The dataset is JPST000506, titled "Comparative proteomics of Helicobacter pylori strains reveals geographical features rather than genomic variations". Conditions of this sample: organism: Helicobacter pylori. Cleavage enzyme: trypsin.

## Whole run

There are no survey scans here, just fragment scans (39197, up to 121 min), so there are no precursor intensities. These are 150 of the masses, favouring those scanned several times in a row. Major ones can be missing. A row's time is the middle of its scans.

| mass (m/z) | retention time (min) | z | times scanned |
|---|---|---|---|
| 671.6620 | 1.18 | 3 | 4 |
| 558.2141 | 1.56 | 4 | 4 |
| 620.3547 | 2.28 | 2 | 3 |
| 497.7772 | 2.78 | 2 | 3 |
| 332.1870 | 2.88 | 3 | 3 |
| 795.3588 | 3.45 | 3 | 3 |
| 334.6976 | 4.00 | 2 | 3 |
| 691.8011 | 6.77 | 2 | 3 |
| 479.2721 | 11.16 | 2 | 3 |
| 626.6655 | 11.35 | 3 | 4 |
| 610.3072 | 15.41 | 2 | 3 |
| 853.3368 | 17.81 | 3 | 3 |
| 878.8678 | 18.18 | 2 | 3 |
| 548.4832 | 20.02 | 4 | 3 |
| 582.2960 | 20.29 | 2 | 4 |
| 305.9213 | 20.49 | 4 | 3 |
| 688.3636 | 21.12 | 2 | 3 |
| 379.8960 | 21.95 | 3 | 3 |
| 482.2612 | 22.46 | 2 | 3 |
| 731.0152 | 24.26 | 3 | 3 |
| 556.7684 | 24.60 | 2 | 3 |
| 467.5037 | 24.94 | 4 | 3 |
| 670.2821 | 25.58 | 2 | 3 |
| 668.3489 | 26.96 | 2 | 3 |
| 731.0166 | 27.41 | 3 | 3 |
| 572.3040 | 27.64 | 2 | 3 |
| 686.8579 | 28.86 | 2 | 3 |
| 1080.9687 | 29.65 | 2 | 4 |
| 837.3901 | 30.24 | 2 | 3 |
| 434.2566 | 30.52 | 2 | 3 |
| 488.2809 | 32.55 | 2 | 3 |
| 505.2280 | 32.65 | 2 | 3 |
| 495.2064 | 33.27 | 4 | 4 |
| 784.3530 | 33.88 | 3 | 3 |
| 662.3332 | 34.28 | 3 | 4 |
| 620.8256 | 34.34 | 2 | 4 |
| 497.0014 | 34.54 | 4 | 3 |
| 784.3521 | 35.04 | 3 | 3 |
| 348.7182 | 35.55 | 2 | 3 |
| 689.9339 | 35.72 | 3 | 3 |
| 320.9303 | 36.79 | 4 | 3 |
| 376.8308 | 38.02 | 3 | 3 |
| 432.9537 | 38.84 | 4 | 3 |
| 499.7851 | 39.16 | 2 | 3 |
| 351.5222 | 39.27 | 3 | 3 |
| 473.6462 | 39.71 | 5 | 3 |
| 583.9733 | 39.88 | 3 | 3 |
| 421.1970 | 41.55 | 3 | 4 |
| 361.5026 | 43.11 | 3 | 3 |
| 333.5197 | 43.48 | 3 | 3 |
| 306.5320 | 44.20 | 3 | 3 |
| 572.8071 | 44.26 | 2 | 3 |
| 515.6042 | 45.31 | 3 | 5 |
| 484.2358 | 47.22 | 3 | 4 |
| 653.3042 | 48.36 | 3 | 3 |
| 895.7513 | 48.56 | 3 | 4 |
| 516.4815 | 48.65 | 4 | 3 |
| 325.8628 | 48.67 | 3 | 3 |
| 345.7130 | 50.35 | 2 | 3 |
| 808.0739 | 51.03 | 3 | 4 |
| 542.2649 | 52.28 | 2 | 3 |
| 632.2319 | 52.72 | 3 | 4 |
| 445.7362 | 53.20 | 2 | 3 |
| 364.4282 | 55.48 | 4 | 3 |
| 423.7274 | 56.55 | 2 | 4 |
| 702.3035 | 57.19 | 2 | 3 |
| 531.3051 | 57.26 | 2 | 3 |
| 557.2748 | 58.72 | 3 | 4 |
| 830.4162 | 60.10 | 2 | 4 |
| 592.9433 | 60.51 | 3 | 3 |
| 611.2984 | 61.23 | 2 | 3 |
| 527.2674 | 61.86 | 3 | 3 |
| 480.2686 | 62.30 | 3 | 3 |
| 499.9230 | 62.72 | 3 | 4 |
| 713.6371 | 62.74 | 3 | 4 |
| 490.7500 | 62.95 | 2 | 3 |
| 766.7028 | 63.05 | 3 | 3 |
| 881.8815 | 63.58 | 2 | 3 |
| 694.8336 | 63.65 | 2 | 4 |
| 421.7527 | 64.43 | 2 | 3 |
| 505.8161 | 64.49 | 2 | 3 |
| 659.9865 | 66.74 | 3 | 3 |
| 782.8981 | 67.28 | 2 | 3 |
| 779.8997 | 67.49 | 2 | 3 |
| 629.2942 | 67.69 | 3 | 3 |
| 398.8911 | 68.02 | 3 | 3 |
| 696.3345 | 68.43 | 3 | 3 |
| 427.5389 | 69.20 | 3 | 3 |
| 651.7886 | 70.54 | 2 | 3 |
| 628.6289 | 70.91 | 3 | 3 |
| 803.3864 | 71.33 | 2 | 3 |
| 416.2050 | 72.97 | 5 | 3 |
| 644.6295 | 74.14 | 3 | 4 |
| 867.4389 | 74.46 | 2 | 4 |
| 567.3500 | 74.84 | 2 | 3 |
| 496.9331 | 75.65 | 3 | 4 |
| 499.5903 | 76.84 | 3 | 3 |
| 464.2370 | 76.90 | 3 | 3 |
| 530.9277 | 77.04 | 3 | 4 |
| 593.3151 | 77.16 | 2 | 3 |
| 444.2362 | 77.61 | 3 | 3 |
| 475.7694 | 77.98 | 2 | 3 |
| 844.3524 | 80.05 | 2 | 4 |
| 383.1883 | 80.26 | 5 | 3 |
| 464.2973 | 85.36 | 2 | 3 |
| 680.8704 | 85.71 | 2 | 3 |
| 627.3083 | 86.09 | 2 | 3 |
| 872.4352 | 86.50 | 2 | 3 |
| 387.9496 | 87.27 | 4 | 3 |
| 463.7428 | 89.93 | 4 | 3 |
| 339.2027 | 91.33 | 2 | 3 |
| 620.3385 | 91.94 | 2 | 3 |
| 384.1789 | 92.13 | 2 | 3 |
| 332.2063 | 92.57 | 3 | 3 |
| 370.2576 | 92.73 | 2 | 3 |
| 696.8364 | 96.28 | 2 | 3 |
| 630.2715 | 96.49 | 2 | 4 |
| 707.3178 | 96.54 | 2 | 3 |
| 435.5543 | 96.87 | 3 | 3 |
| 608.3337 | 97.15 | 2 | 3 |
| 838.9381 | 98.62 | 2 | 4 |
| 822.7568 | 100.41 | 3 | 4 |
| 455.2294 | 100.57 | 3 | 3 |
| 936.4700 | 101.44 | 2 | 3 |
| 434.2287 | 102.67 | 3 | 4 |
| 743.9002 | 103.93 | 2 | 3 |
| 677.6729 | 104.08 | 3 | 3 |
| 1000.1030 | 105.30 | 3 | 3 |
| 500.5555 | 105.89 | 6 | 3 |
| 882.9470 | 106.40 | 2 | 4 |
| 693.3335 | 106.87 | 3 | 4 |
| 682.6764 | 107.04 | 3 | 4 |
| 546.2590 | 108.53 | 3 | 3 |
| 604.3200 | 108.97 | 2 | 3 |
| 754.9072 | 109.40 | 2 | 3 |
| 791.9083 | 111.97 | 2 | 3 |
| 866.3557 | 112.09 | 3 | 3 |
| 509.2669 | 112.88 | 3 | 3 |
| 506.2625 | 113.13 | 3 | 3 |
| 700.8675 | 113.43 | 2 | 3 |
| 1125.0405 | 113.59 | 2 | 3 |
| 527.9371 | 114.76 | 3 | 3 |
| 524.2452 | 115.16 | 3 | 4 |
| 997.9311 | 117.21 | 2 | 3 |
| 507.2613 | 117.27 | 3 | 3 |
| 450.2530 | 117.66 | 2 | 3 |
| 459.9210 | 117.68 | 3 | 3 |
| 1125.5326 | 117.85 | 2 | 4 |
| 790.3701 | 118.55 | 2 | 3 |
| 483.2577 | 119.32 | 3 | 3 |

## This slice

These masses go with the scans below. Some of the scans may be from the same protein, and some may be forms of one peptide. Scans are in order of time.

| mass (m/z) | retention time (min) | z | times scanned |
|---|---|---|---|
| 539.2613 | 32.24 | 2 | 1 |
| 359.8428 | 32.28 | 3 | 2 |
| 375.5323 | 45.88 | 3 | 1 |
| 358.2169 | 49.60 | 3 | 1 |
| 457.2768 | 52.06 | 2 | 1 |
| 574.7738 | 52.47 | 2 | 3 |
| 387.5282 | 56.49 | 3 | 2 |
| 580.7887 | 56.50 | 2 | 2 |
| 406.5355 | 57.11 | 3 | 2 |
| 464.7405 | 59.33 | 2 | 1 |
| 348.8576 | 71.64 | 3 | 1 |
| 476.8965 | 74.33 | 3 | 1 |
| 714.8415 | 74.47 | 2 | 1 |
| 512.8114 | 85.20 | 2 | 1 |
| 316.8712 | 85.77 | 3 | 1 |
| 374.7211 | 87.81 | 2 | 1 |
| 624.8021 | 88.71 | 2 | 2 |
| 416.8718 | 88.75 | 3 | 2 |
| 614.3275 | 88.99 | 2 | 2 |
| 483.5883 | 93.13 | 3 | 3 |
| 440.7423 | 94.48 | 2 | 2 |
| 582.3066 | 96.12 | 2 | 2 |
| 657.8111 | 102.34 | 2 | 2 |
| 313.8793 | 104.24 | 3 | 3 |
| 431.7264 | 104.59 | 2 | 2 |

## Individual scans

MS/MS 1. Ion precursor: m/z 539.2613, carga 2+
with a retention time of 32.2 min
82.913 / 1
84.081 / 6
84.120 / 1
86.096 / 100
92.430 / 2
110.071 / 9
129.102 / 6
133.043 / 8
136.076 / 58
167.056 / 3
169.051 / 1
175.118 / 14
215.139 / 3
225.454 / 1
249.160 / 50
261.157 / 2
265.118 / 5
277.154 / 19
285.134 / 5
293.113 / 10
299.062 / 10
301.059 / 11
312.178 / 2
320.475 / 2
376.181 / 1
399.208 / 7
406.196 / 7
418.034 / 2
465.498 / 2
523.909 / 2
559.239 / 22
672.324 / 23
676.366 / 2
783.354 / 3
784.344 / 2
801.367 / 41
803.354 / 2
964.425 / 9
Assignments:
y1 +R	175.118
y2 +H	312.178
y3 +S	399.208
y4 +C(+57.02)	559.239
y5 +I	672.324
y6 +E	801.367
y7 +Y	964.425
b2 +IY	277.154
b3 +E	406.196
y6-18	783.354
y6-17	784.344
a2	249.160
YE-28 internal	265.118
YE internal	293.113
Imm-L/I	86.096
Imm-H	110.071
Imm-C(cam)	133.043
Imm-Y	136.076
Proposed sequence: IYEIC(+57.02)SHR
Reliability: 99%
Source protein: Valine--tRNA ligase (valS, A0A7K1P145)

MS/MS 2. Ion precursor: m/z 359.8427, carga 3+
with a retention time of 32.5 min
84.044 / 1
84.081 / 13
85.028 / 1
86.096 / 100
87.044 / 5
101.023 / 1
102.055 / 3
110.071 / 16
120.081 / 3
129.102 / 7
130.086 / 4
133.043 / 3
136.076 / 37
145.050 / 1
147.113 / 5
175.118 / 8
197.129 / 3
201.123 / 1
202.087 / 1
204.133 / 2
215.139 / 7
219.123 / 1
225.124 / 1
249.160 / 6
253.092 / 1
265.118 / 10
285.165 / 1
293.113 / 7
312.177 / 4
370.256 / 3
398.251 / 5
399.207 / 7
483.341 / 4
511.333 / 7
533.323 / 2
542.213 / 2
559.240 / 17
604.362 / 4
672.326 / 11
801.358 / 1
Same neutral mass as scan 1, in a different charge state and at about the same time. The peaks in common include that scan's y1, y2, y3, y4, y5 and y6.
Assignments:
y1 +R	175.118
y2 +H	312.177
y3 +S	399.207
y4 +C(+57.02)	559.240
y5 +I	672.326
y6 +E	801.358
y4-17	542.213
a2	249.160
YE-28 internal	265.118
YE internal	293.113
Imm-E-18	84.044
Imm-L/I	86.096
Imm-E	102.055
Imm-H	110.071
Imm-C(cam)	133.043
Imm-Y	136.076
Proposed sequence: IYEIC(+57.02)SHR
Reliability: 99%
Source protein: Valine--tRNA ligase (valS, A0A7K1P145)

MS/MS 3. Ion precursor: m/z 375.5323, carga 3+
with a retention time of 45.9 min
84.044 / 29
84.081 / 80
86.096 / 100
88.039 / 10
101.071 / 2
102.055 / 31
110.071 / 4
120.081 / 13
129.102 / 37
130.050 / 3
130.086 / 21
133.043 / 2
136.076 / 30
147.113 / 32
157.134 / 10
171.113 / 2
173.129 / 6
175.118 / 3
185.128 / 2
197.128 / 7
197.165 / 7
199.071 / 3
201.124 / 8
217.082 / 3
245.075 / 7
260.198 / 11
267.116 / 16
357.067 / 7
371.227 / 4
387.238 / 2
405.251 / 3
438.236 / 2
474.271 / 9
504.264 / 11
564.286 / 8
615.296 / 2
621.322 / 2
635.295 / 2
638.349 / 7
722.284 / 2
Assignments:
y1 +K	147.113
y2 +I	260.198
y4 +DE	504.264
b3 +KYL	405.251
b5 +SE	621.322
y1-18	129.102
y1-17	130.086
y3-18	371.227
y5-18	615.296
b3-18	387.238
b4-18	474.271
LS-28 internal	173.129
SE-18 internal	199.071
LS internal	201.124
SE internal	217.082
ED internal	245.075
Imm-E-18	84.044
Imm-K-17	84.081
Imm-L/I	86.096
Imm-D	88.039
Imm-E	102.055
Imm-Y	136.076
Proposed sequence: KYLSEDEIK
Reliability: 99%
Source protein: Adenylosuccinate lyase (purB, P56468)

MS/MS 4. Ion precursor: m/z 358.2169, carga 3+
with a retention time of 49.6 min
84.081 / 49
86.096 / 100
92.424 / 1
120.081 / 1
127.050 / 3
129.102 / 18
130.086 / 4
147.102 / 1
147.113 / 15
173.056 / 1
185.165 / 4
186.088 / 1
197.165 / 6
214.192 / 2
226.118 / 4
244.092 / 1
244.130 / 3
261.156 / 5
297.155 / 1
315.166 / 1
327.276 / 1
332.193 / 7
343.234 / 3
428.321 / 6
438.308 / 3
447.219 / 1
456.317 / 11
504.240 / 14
Assignments:
y1 +K	147.113
y2 +N	261.156
y3 +A	332.193
y4 +D	447.219
y5 +G	504.240
b3 +KIT	343.234
b4 +L	456.317
y1-18	129.102
y1-17	130.086
y2-17	244.130
y3-17	315.166
b4-18	438.308
a2	214.192
a4	428.321
GD internal	173.056
AN internal	186.088
GDA internal	244.092
Imm-K-17	84.081
Imm-L/I	86.096
Proposed sequence: KITLIGDANK
Reliability: 99%
Source protein: CAG pathogenicity island protein 12 (cagT, Q9ZLU5)

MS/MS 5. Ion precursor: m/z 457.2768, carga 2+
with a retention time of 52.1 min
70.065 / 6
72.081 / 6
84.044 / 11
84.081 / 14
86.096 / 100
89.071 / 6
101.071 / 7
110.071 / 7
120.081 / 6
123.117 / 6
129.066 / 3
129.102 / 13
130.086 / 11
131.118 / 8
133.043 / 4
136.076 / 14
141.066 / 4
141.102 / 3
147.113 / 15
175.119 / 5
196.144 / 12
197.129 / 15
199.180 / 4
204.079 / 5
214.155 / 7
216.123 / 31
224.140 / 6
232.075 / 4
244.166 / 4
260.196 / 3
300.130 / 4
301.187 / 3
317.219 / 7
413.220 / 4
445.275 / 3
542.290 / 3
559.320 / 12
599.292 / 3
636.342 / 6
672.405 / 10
Assignments:
y1 +K	147.113
y2 +I	260.196
y3 +G	317.219
y4 +Q	445.275
y5 +N	559.320
y6 +L	672.405
y1-18	129.102
y1-17	130.086
y5-17	542.290
b2-18	224.140
b6-18	636.342
a1	101.071
a2	214.155
NQG internal	300.130
Imm-Q-17	84.044
Imm-K-17	84.081
Imm-L/I	86.096
Proposed sequence: QLLNQGIK
Reliability: 99%
Source protein: Valine--tRNA ligase (valS, A0A7K1P145)

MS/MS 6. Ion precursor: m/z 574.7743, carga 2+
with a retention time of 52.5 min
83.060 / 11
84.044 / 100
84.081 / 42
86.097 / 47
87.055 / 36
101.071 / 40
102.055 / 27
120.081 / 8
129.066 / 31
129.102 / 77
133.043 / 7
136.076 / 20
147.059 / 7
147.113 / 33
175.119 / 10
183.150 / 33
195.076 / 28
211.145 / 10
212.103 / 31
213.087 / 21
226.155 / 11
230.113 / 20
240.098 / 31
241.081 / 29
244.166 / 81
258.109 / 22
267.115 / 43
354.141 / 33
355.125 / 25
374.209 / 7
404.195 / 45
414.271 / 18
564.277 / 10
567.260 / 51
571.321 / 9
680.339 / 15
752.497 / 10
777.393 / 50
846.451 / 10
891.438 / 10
Assignments:
y1 +K	147.113
y2 +P	244.166
y3 +C(+57.02)	404.195
y4 +Y	567.260
y5 +I	680.339
y6 +P	777.393
y7 +N	891.438
b2 +QE	258.109
y1-18	129.102
y2-18	226.155
b2-18	240.098
b2-17	241.081
b3-18	354.141
b3-17	355.125
b5-18	564.277
a1	101.071
a2	230.113
PI-28 internal	183.150
PI internal	211.145
NP internal	212.103
PIY internal	374.209
Imm-E-18	84.044
Imm-K-17	84.081
Imm-L/I	86.097
Imm-N	87.055
Imm-E	102.055
Imm-C(cam)	133.043
Imm-Y	136.076
Proposed sequence: QENPIYC(+57.02)PK
Reliability: 99%
Source protein: chorismate mutase (HG562_01720, A0AAE7P683)

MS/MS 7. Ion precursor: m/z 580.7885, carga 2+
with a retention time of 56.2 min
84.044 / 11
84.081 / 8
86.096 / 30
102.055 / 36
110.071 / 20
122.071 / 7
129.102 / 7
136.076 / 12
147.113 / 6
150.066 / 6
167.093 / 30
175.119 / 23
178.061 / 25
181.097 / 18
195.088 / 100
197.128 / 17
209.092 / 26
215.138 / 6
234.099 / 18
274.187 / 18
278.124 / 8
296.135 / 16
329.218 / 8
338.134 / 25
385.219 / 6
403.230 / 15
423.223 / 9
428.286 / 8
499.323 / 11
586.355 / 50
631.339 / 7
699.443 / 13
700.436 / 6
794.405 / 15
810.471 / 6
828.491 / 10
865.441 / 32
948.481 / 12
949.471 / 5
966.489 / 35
Assignments:
y1 +R	175.119
y2 +V	274.187
y3 +E	403.230
y5 +LD	631.339
y6 +Y	794.405
y7 +A	865.441
y8 +T	966.489
b2 +GH	195.088
b3 +T	296.135
y3-18	385.219
y8-18	948.481
y8-17	949.471
b3-18	278.124
a2	167.093
Imm-E-18	84.044
Imm-L/I	86.096
Imm-E	102.055
Imm-H	110.071
Imm-Y	136.076
Proposed sequence: GHTAYLDEVR
Reliability: 99%
Source protein: HP0268 domain-containing protein (B0X56_02555, A0A024C420)

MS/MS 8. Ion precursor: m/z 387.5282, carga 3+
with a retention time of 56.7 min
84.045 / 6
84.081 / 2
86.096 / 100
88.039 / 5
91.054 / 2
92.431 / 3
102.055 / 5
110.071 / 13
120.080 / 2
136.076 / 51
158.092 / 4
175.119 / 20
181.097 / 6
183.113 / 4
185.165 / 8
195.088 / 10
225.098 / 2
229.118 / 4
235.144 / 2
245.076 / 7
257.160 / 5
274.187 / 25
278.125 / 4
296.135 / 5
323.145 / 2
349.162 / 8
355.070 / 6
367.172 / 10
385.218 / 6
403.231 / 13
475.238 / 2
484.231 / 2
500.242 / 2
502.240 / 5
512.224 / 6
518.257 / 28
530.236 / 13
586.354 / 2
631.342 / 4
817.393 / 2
The same neutral mass as scan 7, in a different charge state. Shared peaks include that scan's b2, b3, y1, y2, y3 and y5.
Assignments:
y1 +R	175.119
y2 +V	274.187
y3 +E	403.231
y4 +D	518.257
y5 +L	631.342
b2 +GH	195.088
b3 +T	296.135
b4 +A	367.172
b5 +Y	530.236
y1-17	158.092
y2-17	257.160
y3-18	385.218
y4-18	500.242
y8-17(2+)	475.238
b3-18	278.125
b4-18	349.162
b5-18	512.224
a5	502.240
LD internal	229.118
DE internal	245.076
Imm-E-18	84.045
Imm-L/I	86.096
Imm-D	88.039
Imm-E	102.055
Imm-H	110.071
Imm-Y	136.076
Proposed sequence: GHTAYLDEVR
Reliability: 99%
Source protein: HP0268 domain-containing protein (B0X56_02555, A0A024C420)

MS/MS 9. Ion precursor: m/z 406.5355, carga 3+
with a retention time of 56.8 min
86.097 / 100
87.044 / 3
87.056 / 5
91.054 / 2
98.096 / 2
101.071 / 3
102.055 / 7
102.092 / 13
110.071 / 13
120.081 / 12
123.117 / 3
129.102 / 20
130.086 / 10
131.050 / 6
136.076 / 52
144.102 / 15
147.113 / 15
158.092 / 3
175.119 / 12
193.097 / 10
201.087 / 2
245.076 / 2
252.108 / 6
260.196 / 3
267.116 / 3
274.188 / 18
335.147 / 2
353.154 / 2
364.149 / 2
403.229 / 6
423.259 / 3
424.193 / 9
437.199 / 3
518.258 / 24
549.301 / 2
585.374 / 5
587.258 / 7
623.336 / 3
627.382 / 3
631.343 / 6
Assignments:
y1 +R	175.119
y2 +V	274.188
y3 +E	403.229
y4 +D	518.258
y5 +L	631.343
b2 +(+57.02)-GH	252.108
b3 +T	353.154
b4 +A	424.193
b5 +Y	587.258
y1-17	158.092
b3-18	335.147
a1	87.056
DE internal	245.076
Imm-L/I	86.097
Imm-E	102.055
Imm-H	110.071
Imm-Y	136.076
Proposed sequence: (+57.02)-GHTAYLDEVR
Reliability: 45%
Next best: GH(+57.02)TAYLDEVR, 30%; none of these, 25%
These differ only in where the modification sits.
Source protein: HP0268 domain-containing protein (B0X56_02555, A0A024C420), if the peptide is right

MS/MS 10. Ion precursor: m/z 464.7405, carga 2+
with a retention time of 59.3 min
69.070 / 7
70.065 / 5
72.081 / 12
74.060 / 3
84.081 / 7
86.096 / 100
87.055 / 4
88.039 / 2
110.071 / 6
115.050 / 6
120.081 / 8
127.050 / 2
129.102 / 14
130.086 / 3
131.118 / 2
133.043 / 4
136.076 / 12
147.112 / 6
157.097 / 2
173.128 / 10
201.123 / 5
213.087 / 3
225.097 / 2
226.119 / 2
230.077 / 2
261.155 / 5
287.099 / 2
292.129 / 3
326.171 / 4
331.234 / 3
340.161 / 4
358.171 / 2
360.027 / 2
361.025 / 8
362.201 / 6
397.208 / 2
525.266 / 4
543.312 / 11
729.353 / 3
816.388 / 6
Assignments:
y1 +K	147.112
y3 +LA	331.234
y5 +PD	543.312
b2 +GG	115.050
b3 +D	230.077
b4 +G	287.099
y1-18	129.102
y1-17	130.086
y2-17	201.123
a2	87.055
GV internal	157.097
PD internal	213.087
PDL internal	326.171
PDLA internal	397.208
Imm-P	70.065
Imm-V	72.081
Imm-K-17	84.081
Imm-L/I	86.096
Imm-D	88.039
Proposed sequence: GGDGVPDLAK
Reliability: 99%
Source protein: Bifunctional metallophosphatase/5'-nucleotidase (HK440_01450, A0AAE7ARC7)

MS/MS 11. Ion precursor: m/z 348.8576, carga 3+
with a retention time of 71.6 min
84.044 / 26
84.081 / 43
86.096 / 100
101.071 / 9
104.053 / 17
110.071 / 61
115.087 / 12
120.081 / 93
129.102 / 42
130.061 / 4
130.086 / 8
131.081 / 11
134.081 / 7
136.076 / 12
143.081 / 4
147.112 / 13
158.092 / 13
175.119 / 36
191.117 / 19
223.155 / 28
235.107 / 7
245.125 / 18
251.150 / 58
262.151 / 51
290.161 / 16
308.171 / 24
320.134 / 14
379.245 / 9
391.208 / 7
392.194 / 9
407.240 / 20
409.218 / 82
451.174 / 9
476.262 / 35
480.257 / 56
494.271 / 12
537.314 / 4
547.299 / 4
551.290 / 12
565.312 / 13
Assignments:
y1 +R	175.119
y2 +S	262.151
y3 +F	409.218
y4 +A	480.257
y5 +A	551.290
b2 +HL	251.150
b3 +G	308.171
b4 +V	407.240
b5 +S	494.271
b6 +A	565.312
y1-17	158.092
y2-17	245.125
y3-18	391.208
y3-17	392.194
b3-18	290.161
b5-18	476.262
b6-18	547.299
a2	223.155
a4	379.245
a6	537.314
AA-28 internal	115.087
AA internal	143.081
FS internal	235.107
Imm-L/I	86.096
Imm-H	110.071
Imm-F	120.081
Proposed sequence: HLGVSAAFSR
Reliability: 99%
Source protein: Valine--tRNA ligase (valS, A0A7K1P145)

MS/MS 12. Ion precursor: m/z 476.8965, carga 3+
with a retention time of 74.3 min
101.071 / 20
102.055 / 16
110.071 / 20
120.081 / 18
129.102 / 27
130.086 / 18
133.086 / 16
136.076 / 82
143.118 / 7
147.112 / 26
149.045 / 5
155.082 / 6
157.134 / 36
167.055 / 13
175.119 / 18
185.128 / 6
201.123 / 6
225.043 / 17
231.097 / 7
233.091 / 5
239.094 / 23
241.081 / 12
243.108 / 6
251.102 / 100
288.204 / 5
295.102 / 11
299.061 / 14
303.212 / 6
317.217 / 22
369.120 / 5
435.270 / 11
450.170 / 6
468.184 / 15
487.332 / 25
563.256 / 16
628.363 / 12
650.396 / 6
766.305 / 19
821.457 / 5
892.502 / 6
Assignments:
y1 +K	147.112
y2 +R	303.212
y4 +AI	487.332
y5 +Y	650.396
y7 +GN	821.457
y8 +A	892.502
y1-18	129.102
y1-17	130.086
a2	251.102
AGN internal	243.108
Imm-E	102.055
Imm-Y	136.076
Proposed sequence: DYEEAGNYAIRK
Reliability: 99%
Source protein: M48 family peptidase (ECC12_06080, A0A438RYT1)

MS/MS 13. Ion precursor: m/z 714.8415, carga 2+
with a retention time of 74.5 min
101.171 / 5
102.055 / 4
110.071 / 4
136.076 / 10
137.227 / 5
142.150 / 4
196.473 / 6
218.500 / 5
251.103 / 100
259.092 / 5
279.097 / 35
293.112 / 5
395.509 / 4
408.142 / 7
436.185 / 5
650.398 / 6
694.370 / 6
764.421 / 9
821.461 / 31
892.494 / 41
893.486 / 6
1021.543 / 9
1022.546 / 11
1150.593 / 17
The same neutral mass as scan 12, in a different charge state and at about the same time. Shared peaks include that scan's y5, y7 and y8.
Assignments:
y5	650.398
y7 +GN	821.461
y8 +A	892.494
y9 +E	1021.543
y10 +E	1150.593
b2 +DY	279.097
b3 +E	408.142
a2	251.103
EE internal	259.092
YE internal	293.112
Imm-E	102.055
Imm-Y	136.076
y9 13C	1022.546
Proposed sequence: DYEEAGNYAIRK
Reliability: 90%
Source protein: M48 family peptidase (ECC12_06080, A0A438RYT1)

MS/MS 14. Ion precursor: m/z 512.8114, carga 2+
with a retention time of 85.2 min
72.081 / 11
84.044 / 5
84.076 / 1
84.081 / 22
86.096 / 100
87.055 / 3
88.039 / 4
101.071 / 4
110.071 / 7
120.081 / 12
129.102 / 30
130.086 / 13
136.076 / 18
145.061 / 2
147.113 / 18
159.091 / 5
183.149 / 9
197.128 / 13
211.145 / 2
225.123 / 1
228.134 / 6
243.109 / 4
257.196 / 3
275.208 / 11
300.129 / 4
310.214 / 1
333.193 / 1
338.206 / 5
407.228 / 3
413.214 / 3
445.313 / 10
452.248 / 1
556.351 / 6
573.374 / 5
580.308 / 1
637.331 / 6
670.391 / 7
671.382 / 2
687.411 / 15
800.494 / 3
Assignments:
y1 +K	147.113
y2 +K	275.208
y4 +GI	445.313
y5 +Q	573.374
y6 +N	687.411
y7 +L	800.494
b2 +(-17.03)-QL	225.123
b3 +L	338.206
b4 +N	452.248
b5 +Q	580.308
b6 +G	637.331
y1-18	129.102
y1-17	130.086
y2-18	257.196
y5-17	556.351
y6-17	670.391
a1	84.044
a2	197.128
a3	310.214
LN internal	228.134
NQ internal	243.109
NQG internal	300.129
LNQG internal	413.214
Imm-K-17	84.081
Imm-L/I	86.096
Imm-N	87.055
Imm-Q	101.071
Proposed sequence: (-17.03)-QLLNQGIKK
Reliability: 99%
Source protein: Valine--tRNA ligase (valS, A0A7K1P145)

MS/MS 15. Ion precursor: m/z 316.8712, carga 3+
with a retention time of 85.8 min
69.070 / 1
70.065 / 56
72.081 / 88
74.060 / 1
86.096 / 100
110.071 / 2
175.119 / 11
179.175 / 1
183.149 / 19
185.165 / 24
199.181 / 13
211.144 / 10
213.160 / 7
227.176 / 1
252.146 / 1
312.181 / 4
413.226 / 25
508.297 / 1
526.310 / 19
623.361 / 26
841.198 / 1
Assignments:
y1 +R	175.119
y2 +H	312.181
y3 +T	413.226
y4 +L	526.310
y5 +P	623.361
b2 +VI	213.160
y4-18	508.297
a2	185.165
LP-28 internal	183.149
IL-28 internal	199.181
LP internal	211.144
IL internal	227.176
Imm-P	70.065
Imm-V	72.081
Imm-T	74.060
Imm-L/I	86.096
Imm-H	110.071
Proposed sequence: VILPLTHR
Reliability: 99%
Source protein: a variant or close relative of Valine--tRNA ligase (valS, A0A7K1P145)

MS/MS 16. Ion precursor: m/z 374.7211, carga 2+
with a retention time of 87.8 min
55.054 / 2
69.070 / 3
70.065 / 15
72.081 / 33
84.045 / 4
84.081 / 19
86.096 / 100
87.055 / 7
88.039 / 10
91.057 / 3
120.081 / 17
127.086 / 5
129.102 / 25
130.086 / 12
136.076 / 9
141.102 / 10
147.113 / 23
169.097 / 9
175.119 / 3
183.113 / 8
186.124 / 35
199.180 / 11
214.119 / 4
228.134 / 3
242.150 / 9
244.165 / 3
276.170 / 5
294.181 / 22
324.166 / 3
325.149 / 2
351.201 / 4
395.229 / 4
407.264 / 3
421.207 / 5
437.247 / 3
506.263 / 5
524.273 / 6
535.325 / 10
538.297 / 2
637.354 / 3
Assignments:
y1 +K	147.113
y2 +F	294.181
y3 +I	407.264
y5 +GA	535.325
b2 +NV	214.119
y1-18	129.102
y1-17	130.086
y2-18	276.170
b4-18	324.166
b4-17	325.149
b5-18	437.247
a1	87.055
a2	186.124
VGA internal	228.134
GAI internal	242.150
Imm-V	72.081
Imm-K-17	84.081
Imm-L/I	86.096
Imm-F	120.081
Proposed sequence: NVGAIFK
Reliability: 60%
Next best: none of these, 40%
Source protein: Adenylosuccinate lyase (purB, P56468), if the peptide is right

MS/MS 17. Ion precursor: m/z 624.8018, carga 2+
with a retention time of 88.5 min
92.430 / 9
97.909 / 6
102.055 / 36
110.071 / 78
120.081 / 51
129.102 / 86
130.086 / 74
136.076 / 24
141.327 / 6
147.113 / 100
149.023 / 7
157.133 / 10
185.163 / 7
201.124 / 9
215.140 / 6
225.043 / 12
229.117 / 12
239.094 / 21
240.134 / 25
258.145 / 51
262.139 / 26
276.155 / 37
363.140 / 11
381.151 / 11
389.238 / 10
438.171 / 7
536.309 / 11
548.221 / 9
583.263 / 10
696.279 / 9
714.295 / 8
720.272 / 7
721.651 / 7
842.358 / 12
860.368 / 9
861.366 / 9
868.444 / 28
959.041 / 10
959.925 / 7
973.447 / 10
Assignments:
y1 +K	147.113
y2 +E	276.155
y3 +I	389.238
y4 +F	536.309
y7 +GQF	868.444
b3 +ENH	381.151
b4 +G	438.171
b7 +QFF	860.368
b8 +I	973.447
y1-18	129.102
y1-17	130.086
y2-18	258.145
b3-18	363.140
b5-18	548.221
b6-17	696.279
b7-18	842.358
a1	102.055
Imm-H	110.071
Imm-F	120.081
b7 13C	861.366
Proposed sequence: ENHGQFFIEK
Reliability: 99%
Source protein: DUF874 family protein (RGC63_01520, A0AAW9K875)

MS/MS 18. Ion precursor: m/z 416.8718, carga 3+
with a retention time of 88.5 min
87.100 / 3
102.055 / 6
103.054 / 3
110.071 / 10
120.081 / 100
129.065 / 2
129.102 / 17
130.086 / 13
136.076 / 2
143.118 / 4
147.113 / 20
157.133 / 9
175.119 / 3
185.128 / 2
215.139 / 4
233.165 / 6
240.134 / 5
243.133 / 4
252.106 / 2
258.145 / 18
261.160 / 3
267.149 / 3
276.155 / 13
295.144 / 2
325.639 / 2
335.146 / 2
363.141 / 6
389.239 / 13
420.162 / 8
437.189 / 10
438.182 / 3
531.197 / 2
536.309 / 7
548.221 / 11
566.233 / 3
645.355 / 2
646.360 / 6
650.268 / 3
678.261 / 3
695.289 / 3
Same neutral mass as scan 17, at another charge and at about the same time. The peaks in common include scan 17's y1, y2, y3 and y4.
Assignments:
y1 +K	147.113
y2 +E	276.155
y3 +I	389.239
y4 +F	536.309
b5	566.233
y1-18	129.102
y1-17	130.086
y2-18	258.145
b3-18	363.141
b4-18	420.162
b5-18	548.221
b6-18	695.289
a1	102.055
IE-28 internal	215.139
FI-28 internal	233.165
IE internal	243.133
FI internal	261.160
FF-28 internal	267.149
FF internal	295.144
NHGQ internal	437.189
Imm-H	110.071
Imm-F	120.081
Proposed sequence: ENHGQFFIEK
Reliability: 99%
Source protein: DUF874 family protein (RGC63_01520, A0AAW9K875)

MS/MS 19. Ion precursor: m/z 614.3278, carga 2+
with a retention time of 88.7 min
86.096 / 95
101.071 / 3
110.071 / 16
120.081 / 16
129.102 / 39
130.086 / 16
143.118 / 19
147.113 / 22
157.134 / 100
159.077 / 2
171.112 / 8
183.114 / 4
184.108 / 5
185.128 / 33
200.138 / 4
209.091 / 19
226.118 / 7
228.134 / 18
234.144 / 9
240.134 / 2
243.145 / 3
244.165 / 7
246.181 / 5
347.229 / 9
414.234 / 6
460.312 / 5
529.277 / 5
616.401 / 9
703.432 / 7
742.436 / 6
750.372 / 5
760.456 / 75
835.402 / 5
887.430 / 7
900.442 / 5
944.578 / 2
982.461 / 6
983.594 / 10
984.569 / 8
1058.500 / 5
Assignments:
y1 +K	147.113
y2 +V	246.181
y6	750.372
y7 +H	887.430
b2 +LN	228.134
b7	835.402
b8 +F	982.461
y1-18	129.102
y1-17	130.086
a2	200.138
Imm-L/I	86.096
Imm-H	110.071
Imm-F	120.081
Proposed sequence: LNLHNENFVK
Reliability: 99%
Source protein: Valine--tRNA ligase (valS, A0A7K1P145)

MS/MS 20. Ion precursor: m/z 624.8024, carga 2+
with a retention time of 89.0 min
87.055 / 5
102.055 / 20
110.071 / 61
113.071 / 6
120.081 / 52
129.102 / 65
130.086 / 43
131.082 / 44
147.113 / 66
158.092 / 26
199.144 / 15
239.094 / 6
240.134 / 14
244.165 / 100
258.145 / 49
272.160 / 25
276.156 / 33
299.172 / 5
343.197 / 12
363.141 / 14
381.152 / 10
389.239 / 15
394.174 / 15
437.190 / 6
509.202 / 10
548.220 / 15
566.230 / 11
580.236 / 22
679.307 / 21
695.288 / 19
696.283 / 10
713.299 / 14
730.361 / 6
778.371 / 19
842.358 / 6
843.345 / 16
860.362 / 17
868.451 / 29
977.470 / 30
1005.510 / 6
Same precursor as scan 17. The peaks in common include that scan's b3, b7, y1, y2, y3 and y7.
Assignments:
y1 +K	147.113
y2 +E	276.156
y3 +I	389.239
y7	868.451
y8 +H	1005.510
b3 +ENH	381.152
b5 +GQ	566.230
b6 +F	713.299
b7 +F	860.362
y1-18	129.102
y1-17	130.086
y2-18	258.145
b3-18	363.141
b5-18	548.220
b6-18	695.288
b6-17	696.283
b7-18	842.358
b7-17	843.345
a1	102.055
NHGQ internal	437.190
Imm-N	87.055
Imm-H	110.071
Imm-F	120.081
Proposed sequence: ENHGQFFIEK
Reliability: 99%
Source protein: DUF874 family protein (RGC63_01520, A0AAW9K875)

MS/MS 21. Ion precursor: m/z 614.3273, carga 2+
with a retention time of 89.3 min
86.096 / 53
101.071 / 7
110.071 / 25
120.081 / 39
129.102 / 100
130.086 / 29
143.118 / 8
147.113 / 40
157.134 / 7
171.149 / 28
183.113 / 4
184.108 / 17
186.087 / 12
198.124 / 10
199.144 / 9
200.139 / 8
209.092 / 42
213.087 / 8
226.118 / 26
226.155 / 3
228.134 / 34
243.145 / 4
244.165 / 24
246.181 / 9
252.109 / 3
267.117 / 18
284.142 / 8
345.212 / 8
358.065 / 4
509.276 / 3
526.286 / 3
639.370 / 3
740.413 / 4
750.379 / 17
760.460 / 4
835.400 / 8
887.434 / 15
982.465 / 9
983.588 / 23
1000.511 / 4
The same precursor as scan 19. Recurring here: that scan's b2, b7, b8, y1, y2, y6 and y7.
Assignments:
y1 +K	147.113
y2 +V	246.181
y6	750.379
y7 +H	887.434
y8 +L	1000.511
b2 +LN	228.134
b7	835.400
b8 +F	982.465
y1-18	129.102
y1-17	130.086
a2	200.139
HN internal	252.109
Imm-L/I	86.096
Imm-H	110.071
Imm-F	120.081
Proposed sequence: LNLHNENFVK
Reliability: 99%
Source protein: Valine--tRNA ligase (valS, A0A7K1P145)

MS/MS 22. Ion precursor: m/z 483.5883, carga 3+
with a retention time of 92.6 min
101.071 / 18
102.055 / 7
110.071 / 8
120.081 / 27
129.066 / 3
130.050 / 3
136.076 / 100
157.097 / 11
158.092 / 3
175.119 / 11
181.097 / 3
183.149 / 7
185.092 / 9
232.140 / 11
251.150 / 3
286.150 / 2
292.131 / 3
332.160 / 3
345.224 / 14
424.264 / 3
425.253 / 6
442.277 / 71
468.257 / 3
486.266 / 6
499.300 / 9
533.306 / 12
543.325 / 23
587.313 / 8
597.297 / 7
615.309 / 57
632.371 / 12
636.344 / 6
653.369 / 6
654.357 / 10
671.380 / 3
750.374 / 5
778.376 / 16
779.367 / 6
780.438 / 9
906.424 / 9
Assignments:
y1 +R	175.119
y2 +G	232.140
y3 +L	345.224
y4 +P	442.277
y5 +T	543.325
y6 +Q	671.380
b2 +ER	286.150
b4 +LS	486.266
b5 +E	615.309
b6 +Y	778.376
b7 +Q	906.424
y1-17	158.092
y4-18	424.264
y4-17	425.253
y6-18	653.369
y6-17	654.357
b4-18	468.257
b5-18	597.297
a1	102.055
a5	587.313
a6	750.374
YQ internal	292.131
Imm-Q	101.071
Imm-Y	136.076
Proposed sequence: ERLSEYQTPLGR
Reliability: 99%
Source protein: Valine--tRNA ligase (valS, A0A7K1P145)

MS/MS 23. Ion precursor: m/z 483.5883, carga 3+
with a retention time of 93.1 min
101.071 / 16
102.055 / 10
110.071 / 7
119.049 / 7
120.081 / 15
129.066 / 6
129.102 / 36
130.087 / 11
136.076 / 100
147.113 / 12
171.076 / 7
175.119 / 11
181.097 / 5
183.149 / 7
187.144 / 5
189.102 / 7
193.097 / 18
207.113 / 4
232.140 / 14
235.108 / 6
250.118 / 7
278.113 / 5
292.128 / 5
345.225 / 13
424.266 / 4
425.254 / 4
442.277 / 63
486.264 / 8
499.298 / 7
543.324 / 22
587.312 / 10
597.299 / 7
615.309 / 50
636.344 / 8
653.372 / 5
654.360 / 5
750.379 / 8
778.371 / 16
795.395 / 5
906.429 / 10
Same precursor as scan 22. Shared peaks include scan 22's b5, b6, b7, y1, y2, y3, y4 and y5.
Assignments:
y1 +R	175.119
y2 +G	232.140
y3 +L	345.225
y4 +P	442.277
y5 +T	543.324
b4	486.264
b5 +E	615.309
b6 +Y	778.371
b7 +Q	906.429
y4-18	424.266
y4-17	425.254
y6-18	653.372
y6-17	654.360
b5-18	597.299
a1	102.055
a5	587.312
a6	750.379
YQ internal	292.128
Imm-Q	101.071
Imm-Y	136.076
Proposed sequence: ERLSEYQTPLGR
Reliability: 99%
Source protein: Valine--tRNA ligase (valS, A0A7K1P145)

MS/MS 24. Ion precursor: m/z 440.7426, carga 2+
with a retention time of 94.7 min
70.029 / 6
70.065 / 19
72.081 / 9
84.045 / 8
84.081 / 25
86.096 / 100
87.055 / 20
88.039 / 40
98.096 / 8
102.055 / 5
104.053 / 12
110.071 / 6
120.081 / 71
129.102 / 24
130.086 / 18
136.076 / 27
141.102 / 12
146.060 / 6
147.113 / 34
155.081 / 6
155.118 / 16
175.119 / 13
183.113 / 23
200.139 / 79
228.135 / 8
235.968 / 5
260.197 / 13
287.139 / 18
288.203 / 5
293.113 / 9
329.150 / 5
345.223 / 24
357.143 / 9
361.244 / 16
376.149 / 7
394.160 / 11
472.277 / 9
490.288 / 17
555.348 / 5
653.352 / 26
Assignments:
y1 +K	147.113
y2 +L	260.197
y3 +T	361.244
y4 +E	490.288
y5 +Y	653.352
b2 +NL	228.135
y1-18	129.102
y1-17	130.086
y4-18	472.277
a1	87.055
a2	200.139
YE internal	293.113
YET-18 internal	376.149
YET internal	394.160
Imm-E-18	84.045
Imm-K-17	84.081
Imm-L/I	86.096
Imm-E	102.055
Imm-Y	136.076
Proposed sequence: NLYETLK
Reliability: 99%
Source protein: Adenylosuccinate lyase (purB, P56468)

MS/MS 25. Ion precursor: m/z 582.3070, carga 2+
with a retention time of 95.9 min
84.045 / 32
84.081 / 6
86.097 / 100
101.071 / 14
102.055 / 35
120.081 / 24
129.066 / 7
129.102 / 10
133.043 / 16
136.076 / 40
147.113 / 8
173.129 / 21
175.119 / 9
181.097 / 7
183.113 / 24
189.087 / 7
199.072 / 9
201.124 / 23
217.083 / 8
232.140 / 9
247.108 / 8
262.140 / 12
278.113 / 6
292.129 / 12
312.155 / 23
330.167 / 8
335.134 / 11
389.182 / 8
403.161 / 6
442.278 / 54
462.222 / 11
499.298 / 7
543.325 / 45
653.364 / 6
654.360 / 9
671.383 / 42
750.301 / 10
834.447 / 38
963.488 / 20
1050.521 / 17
Compared with scan 22, this peptide measures about 285.14 Da lighter. Recurring here: that scan's y1, y2, y4, y5 and y6. Moved by the same mass: that scan's b4 to 201.124 (b2 here), b5 to 330.167 (b3 here).
Assignments:
y1 +R	175.119
y2 +G	232.140
y4 +PL	442.278
y5 +T	543.325
y6 +Q	671.383
y7 +Y	834.447
y8 +E	963.488
y9 +S	1050.521
b2 +LS	201.124
b3 +E	330.167
y6-17	654.360
b2-18	183.113
b3-18	312.155
a2	173.129
SE-28 internal	189.087
SE-18 internal	199.072
SE internal	217.083
YQ internal	292.129
Imm-E-18	84.045
Imm-L/I	86.097
Imm-Q	101.071
Imm-E	102.055
Imm-Y	136.076
Proposed sequence: LSEYQTPLGR
Reliability: 99%
Source protein: Valine--tRNA ligase (valS, A0A7K1P145)

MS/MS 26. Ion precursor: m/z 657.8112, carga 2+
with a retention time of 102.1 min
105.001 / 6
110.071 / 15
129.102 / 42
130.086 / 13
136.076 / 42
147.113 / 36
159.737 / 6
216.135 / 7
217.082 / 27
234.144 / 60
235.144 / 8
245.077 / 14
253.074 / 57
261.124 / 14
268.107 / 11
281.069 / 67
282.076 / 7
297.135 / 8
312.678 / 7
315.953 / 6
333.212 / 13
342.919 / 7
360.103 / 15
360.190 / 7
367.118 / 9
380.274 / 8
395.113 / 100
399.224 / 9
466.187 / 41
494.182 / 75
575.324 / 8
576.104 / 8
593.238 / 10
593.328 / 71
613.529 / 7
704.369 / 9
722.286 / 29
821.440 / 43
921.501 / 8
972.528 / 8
Assignments:
y1 +K	147.113
y2 +S	234.144
y3 +V	333.212
y5 +PY	593.328
y7 +VE	821.440
b2 +C(+39.99)H	281.069
b3 +N	395.113
b4 +V	494.182
b6 +VE	722.286
y1-18	129.102
y1-17	130.086
y2-18	216.135
y5-18	575.324
y6-18	704.369
a2	253.074
a3	367.118
a4	466.187
PY internal	261.124
PYV internal	360.190
Imm-H	110.071
Imm-Y	136.076
Proposed sequence: C(+39.99)HNVVEPYVSK
Reliability: 75%
Next best: none of these, 25%
Source protein: Valine--tRNA ligase (valS, A0A7K1P145), if the peptide is right

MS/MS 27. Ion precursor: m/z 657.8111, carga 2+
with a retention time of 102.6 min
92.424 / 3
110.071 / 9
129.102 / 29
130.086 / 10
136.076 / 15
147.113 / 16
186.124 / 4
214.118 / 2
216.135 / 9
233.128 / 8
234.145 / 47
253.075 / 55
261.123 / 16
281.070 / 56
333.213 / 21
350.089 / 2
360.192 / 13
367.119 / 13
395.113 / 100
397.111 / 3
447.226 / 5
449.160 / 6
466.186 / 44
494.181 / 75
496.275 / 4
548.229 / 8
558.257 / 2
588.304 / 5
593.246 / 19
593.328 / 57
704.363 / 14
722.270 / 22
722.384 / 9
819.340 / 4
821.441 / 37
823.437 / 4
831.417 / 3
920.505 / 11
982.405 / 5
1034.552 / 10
Assignments:
y1 +K	147.113
y2 +S	234.145
y3 +V	333.213
y4 +Y	496.275
y5 +P	593.328
y7 +VE	821.441
y8 +V	920.505
y9 +N	1034.552
b2 +C(+39.99)H	281.070
b3 +N	395.113
b4 +V	494.181
b5 +V	593.246
b7 +EP	819.340
b8 +Y	982.405
y1-18	129.102
y1-17	130.086
y2-18	216.135
y6-18	704.363
a2	253.075
a3	367.119
a4	466.186
NV-28 internal	186.124
NV internal	214.118
PY-28 internal	233.128
PY internal	261.123
PYV internal	360.192
PYVS internal	447.226
Imm-H	110.071
Imm-Y	136.076
Proposed sequence: C(+39.99)HNVVEPYVSK
Reliability: 75%
Next best: none of these, 25%
Source protein: Valine--tRNA ligase (valS, A0A7K1P145), if the peptide is right

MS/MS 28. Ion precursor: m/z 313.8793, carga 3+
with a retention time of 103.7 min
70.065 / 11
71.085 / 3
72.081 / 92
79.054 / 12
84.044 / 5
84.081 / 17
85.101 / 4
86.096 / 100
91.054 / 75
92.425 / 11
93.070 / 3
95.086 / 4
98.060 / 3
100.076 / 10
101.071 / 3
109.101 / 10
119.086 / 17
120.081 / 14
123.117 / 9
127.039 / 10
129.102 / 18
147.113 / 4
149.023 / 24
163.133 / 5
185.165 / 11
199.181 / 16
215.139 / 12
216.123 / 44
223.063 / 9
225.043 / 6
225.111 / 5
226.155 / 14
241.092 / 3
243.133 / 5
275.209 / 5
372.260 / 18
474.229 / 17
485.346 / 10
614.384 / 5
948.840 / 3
Assignments:
y1 +K	147.113
y2 +K	275.209
y3 +P	372.260
y4 +L	485.346
y5 +E	614.384
y1-18	129.102
a2	185.165
Imm-P	70.065
Imm-V	72.081
Imm-E-18	84.044
Imm-K-17	84.081
Imm-L/I	86.096
Proposed sequence: VLLELPKK
Reliability: 99%
Source protein: Adenylosuccinate lyase (purB, P56468)

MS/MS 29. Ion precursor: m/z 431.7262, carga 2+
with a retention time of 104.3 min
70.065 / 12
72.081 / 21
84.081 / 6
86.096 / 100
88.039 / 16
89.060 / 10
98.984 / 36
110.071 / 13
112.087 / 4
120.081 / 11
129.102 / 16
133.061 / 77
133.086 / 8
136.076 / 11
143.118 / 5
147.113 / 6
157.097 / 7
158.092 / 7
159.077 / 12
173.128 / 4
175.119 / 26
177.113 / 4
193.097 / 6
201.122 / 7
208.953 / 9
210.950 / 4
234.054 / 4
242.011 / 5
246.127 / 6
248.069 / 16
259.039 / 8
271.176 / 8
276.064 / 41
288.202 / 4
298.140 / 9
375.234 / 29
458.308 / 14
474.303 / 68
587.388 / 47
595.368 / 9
Assignments:
y1 +R	175.119
y2 +L	288.202
y3 +S	375.234
y4 +V	474.303
y5 +I	587.388
b2 +DC(+57.02)	276.064
y1-17	158.092
y2-17	271.176
a1	88.039
a2	248.069
SL-28 internal	173.128
SL internal	201.122
Imm-V	72.081
Imm-L/I	86.096
Imm-R-17	112.087
Proposed sequence: DC(+57.02)IVSLR
Reliability: 99%
Source protein: Valine--tRNA ligase (valS, A0A7K1P145)

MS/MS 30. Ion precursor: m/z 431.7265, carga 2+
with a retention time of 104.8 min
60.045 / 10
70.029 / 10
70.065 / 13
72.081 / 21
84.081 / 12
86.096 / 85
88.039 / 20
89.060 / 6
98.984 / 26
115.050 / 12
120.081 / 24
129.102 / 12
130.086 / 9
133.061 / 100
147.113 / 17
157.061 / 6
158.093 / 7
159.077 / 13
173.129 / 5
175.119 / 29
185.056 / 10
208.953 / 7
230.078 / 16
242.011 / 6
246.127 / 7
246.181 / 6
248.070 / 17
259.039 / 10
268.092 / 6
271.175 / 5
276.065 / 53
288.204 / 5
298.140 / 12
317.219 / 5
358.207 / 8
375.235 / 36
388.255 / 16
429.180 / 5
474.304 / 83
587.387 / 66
The same precursor as scan 29. Recurring here: scan 29's b2, y1, y2, y3, y4 and y5.
Assignments:
y1 +R	175.119
y2 +L	288.204
y3 +S	375.235
y4 +V	474.304
y5 +I	587.387
b2 +DC(+57.02)	276.065
y1-17	158.093
y2-17	271.175
y3-17	358.207
a1	88.039
a2	248.070
Imm-S	60.045
Imm-V	72.081
Imm-L/I	86.096
Proposed sequence: DC(+57.02)IVSLR
Reliability: 99%
Source protein: Valine--tRNA ligase (valS, A0A7K1P145)

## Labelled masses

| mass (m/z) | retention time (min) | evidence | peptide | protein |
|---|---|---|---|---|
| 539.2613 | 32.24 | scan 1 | IYEIC(+57.02)SHR | valS |
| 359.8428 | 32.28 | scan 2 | IYEIC(+57.02)SHR | valS |
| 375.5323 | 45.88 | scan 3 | KYLSEDEIK | purB |
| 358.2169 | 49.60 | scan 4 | KITLIGDANK | cagT |
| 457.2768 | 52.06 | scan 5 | QLLNQGIK | valS |
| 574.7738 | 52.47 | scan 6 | QENPIYC(+57.02)PK | chorismate mutase (A0AAE7P683) |
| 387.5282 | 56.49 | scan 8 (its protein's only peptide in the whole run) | GHTAYLDEVR | HP0268 domain-containing protein (A0A024C420) (rests on one peptide) |
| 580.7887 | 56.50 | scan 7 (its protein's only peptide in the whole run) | GHTAYLDEVR | HP0268 domain-containing protein (A0A024C420) (rests on one peptide) |
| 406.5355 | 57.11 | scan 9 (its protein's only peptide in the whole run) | (+57.02)-GHTAYLDEVR (only a guess) | HP0268 domain-containing protein (A0A024C420), if the peptide is right (rests on one peptide) |
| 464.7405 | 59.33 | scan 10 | GGDGVPDLAK | Bifunctional metallophosphatase/5'-nucleotidase (A0AAE7ARC7) |
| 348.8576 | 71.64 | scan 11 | HLGVSAAFSR | valS |
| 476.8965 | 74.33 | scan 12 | DYEEAGNYAIRK | M48 family peptidase (A0A438RYT1) |
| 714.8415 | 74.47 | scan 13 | DYEEAGNYAIRK | M48 family peptidase (A0A438RYT1) |
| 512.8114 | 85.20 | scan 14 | (-17.03)-QLLNQGIKK | valS |
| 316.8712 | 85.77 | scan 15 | VILPLTHR | a variant or close relative of valS |
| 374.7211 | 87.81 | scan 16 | NVGAIFK (uncertain) | purB, if the peptide is right |
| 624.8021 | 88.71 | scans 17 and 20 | ENHGQFFIEK | DUF874 family protein (A0AAW9K875) |
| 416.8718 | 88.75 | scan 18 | ENHGQFFIEK | DUF874 family protein (A0AAW9K875) |
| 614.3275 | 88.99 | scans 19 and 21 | LNLHNENFVK | valS |
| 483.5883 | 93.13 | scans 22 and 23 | ERLSEYQTPLGR | valS |
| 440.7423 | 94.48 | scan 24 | NLYETLK | purB |
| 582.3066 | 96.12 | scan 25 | LSEYQTPLGR | valS |
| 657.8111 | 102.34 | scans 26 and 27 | C(+39.99)HNVVEPYVSK (uncertain) | valS, if the peptide is right |
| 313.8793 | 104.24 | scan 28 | VLLELPKK | purB |
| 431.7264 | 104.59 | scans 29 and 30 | DC(+57.02)IVSLR | valS |

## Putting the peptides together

- Scans 1, 2, 5, 11, 14, 15, 19, 21, 22, 23, 25, 29 and 30: 9 peptides of Valine--tRNA ligase (valS, A0A7K1P145) or of its close relatives. Scans 26 and 27 may belong here too.
- Scans 3, 24 and 28: 3 peptides of Adenylosuccinate lyase (purB, P56468). These scans cover residues 119-125, 357-364 and 411-419 of its 440 residues. Scan 16 may belong here too.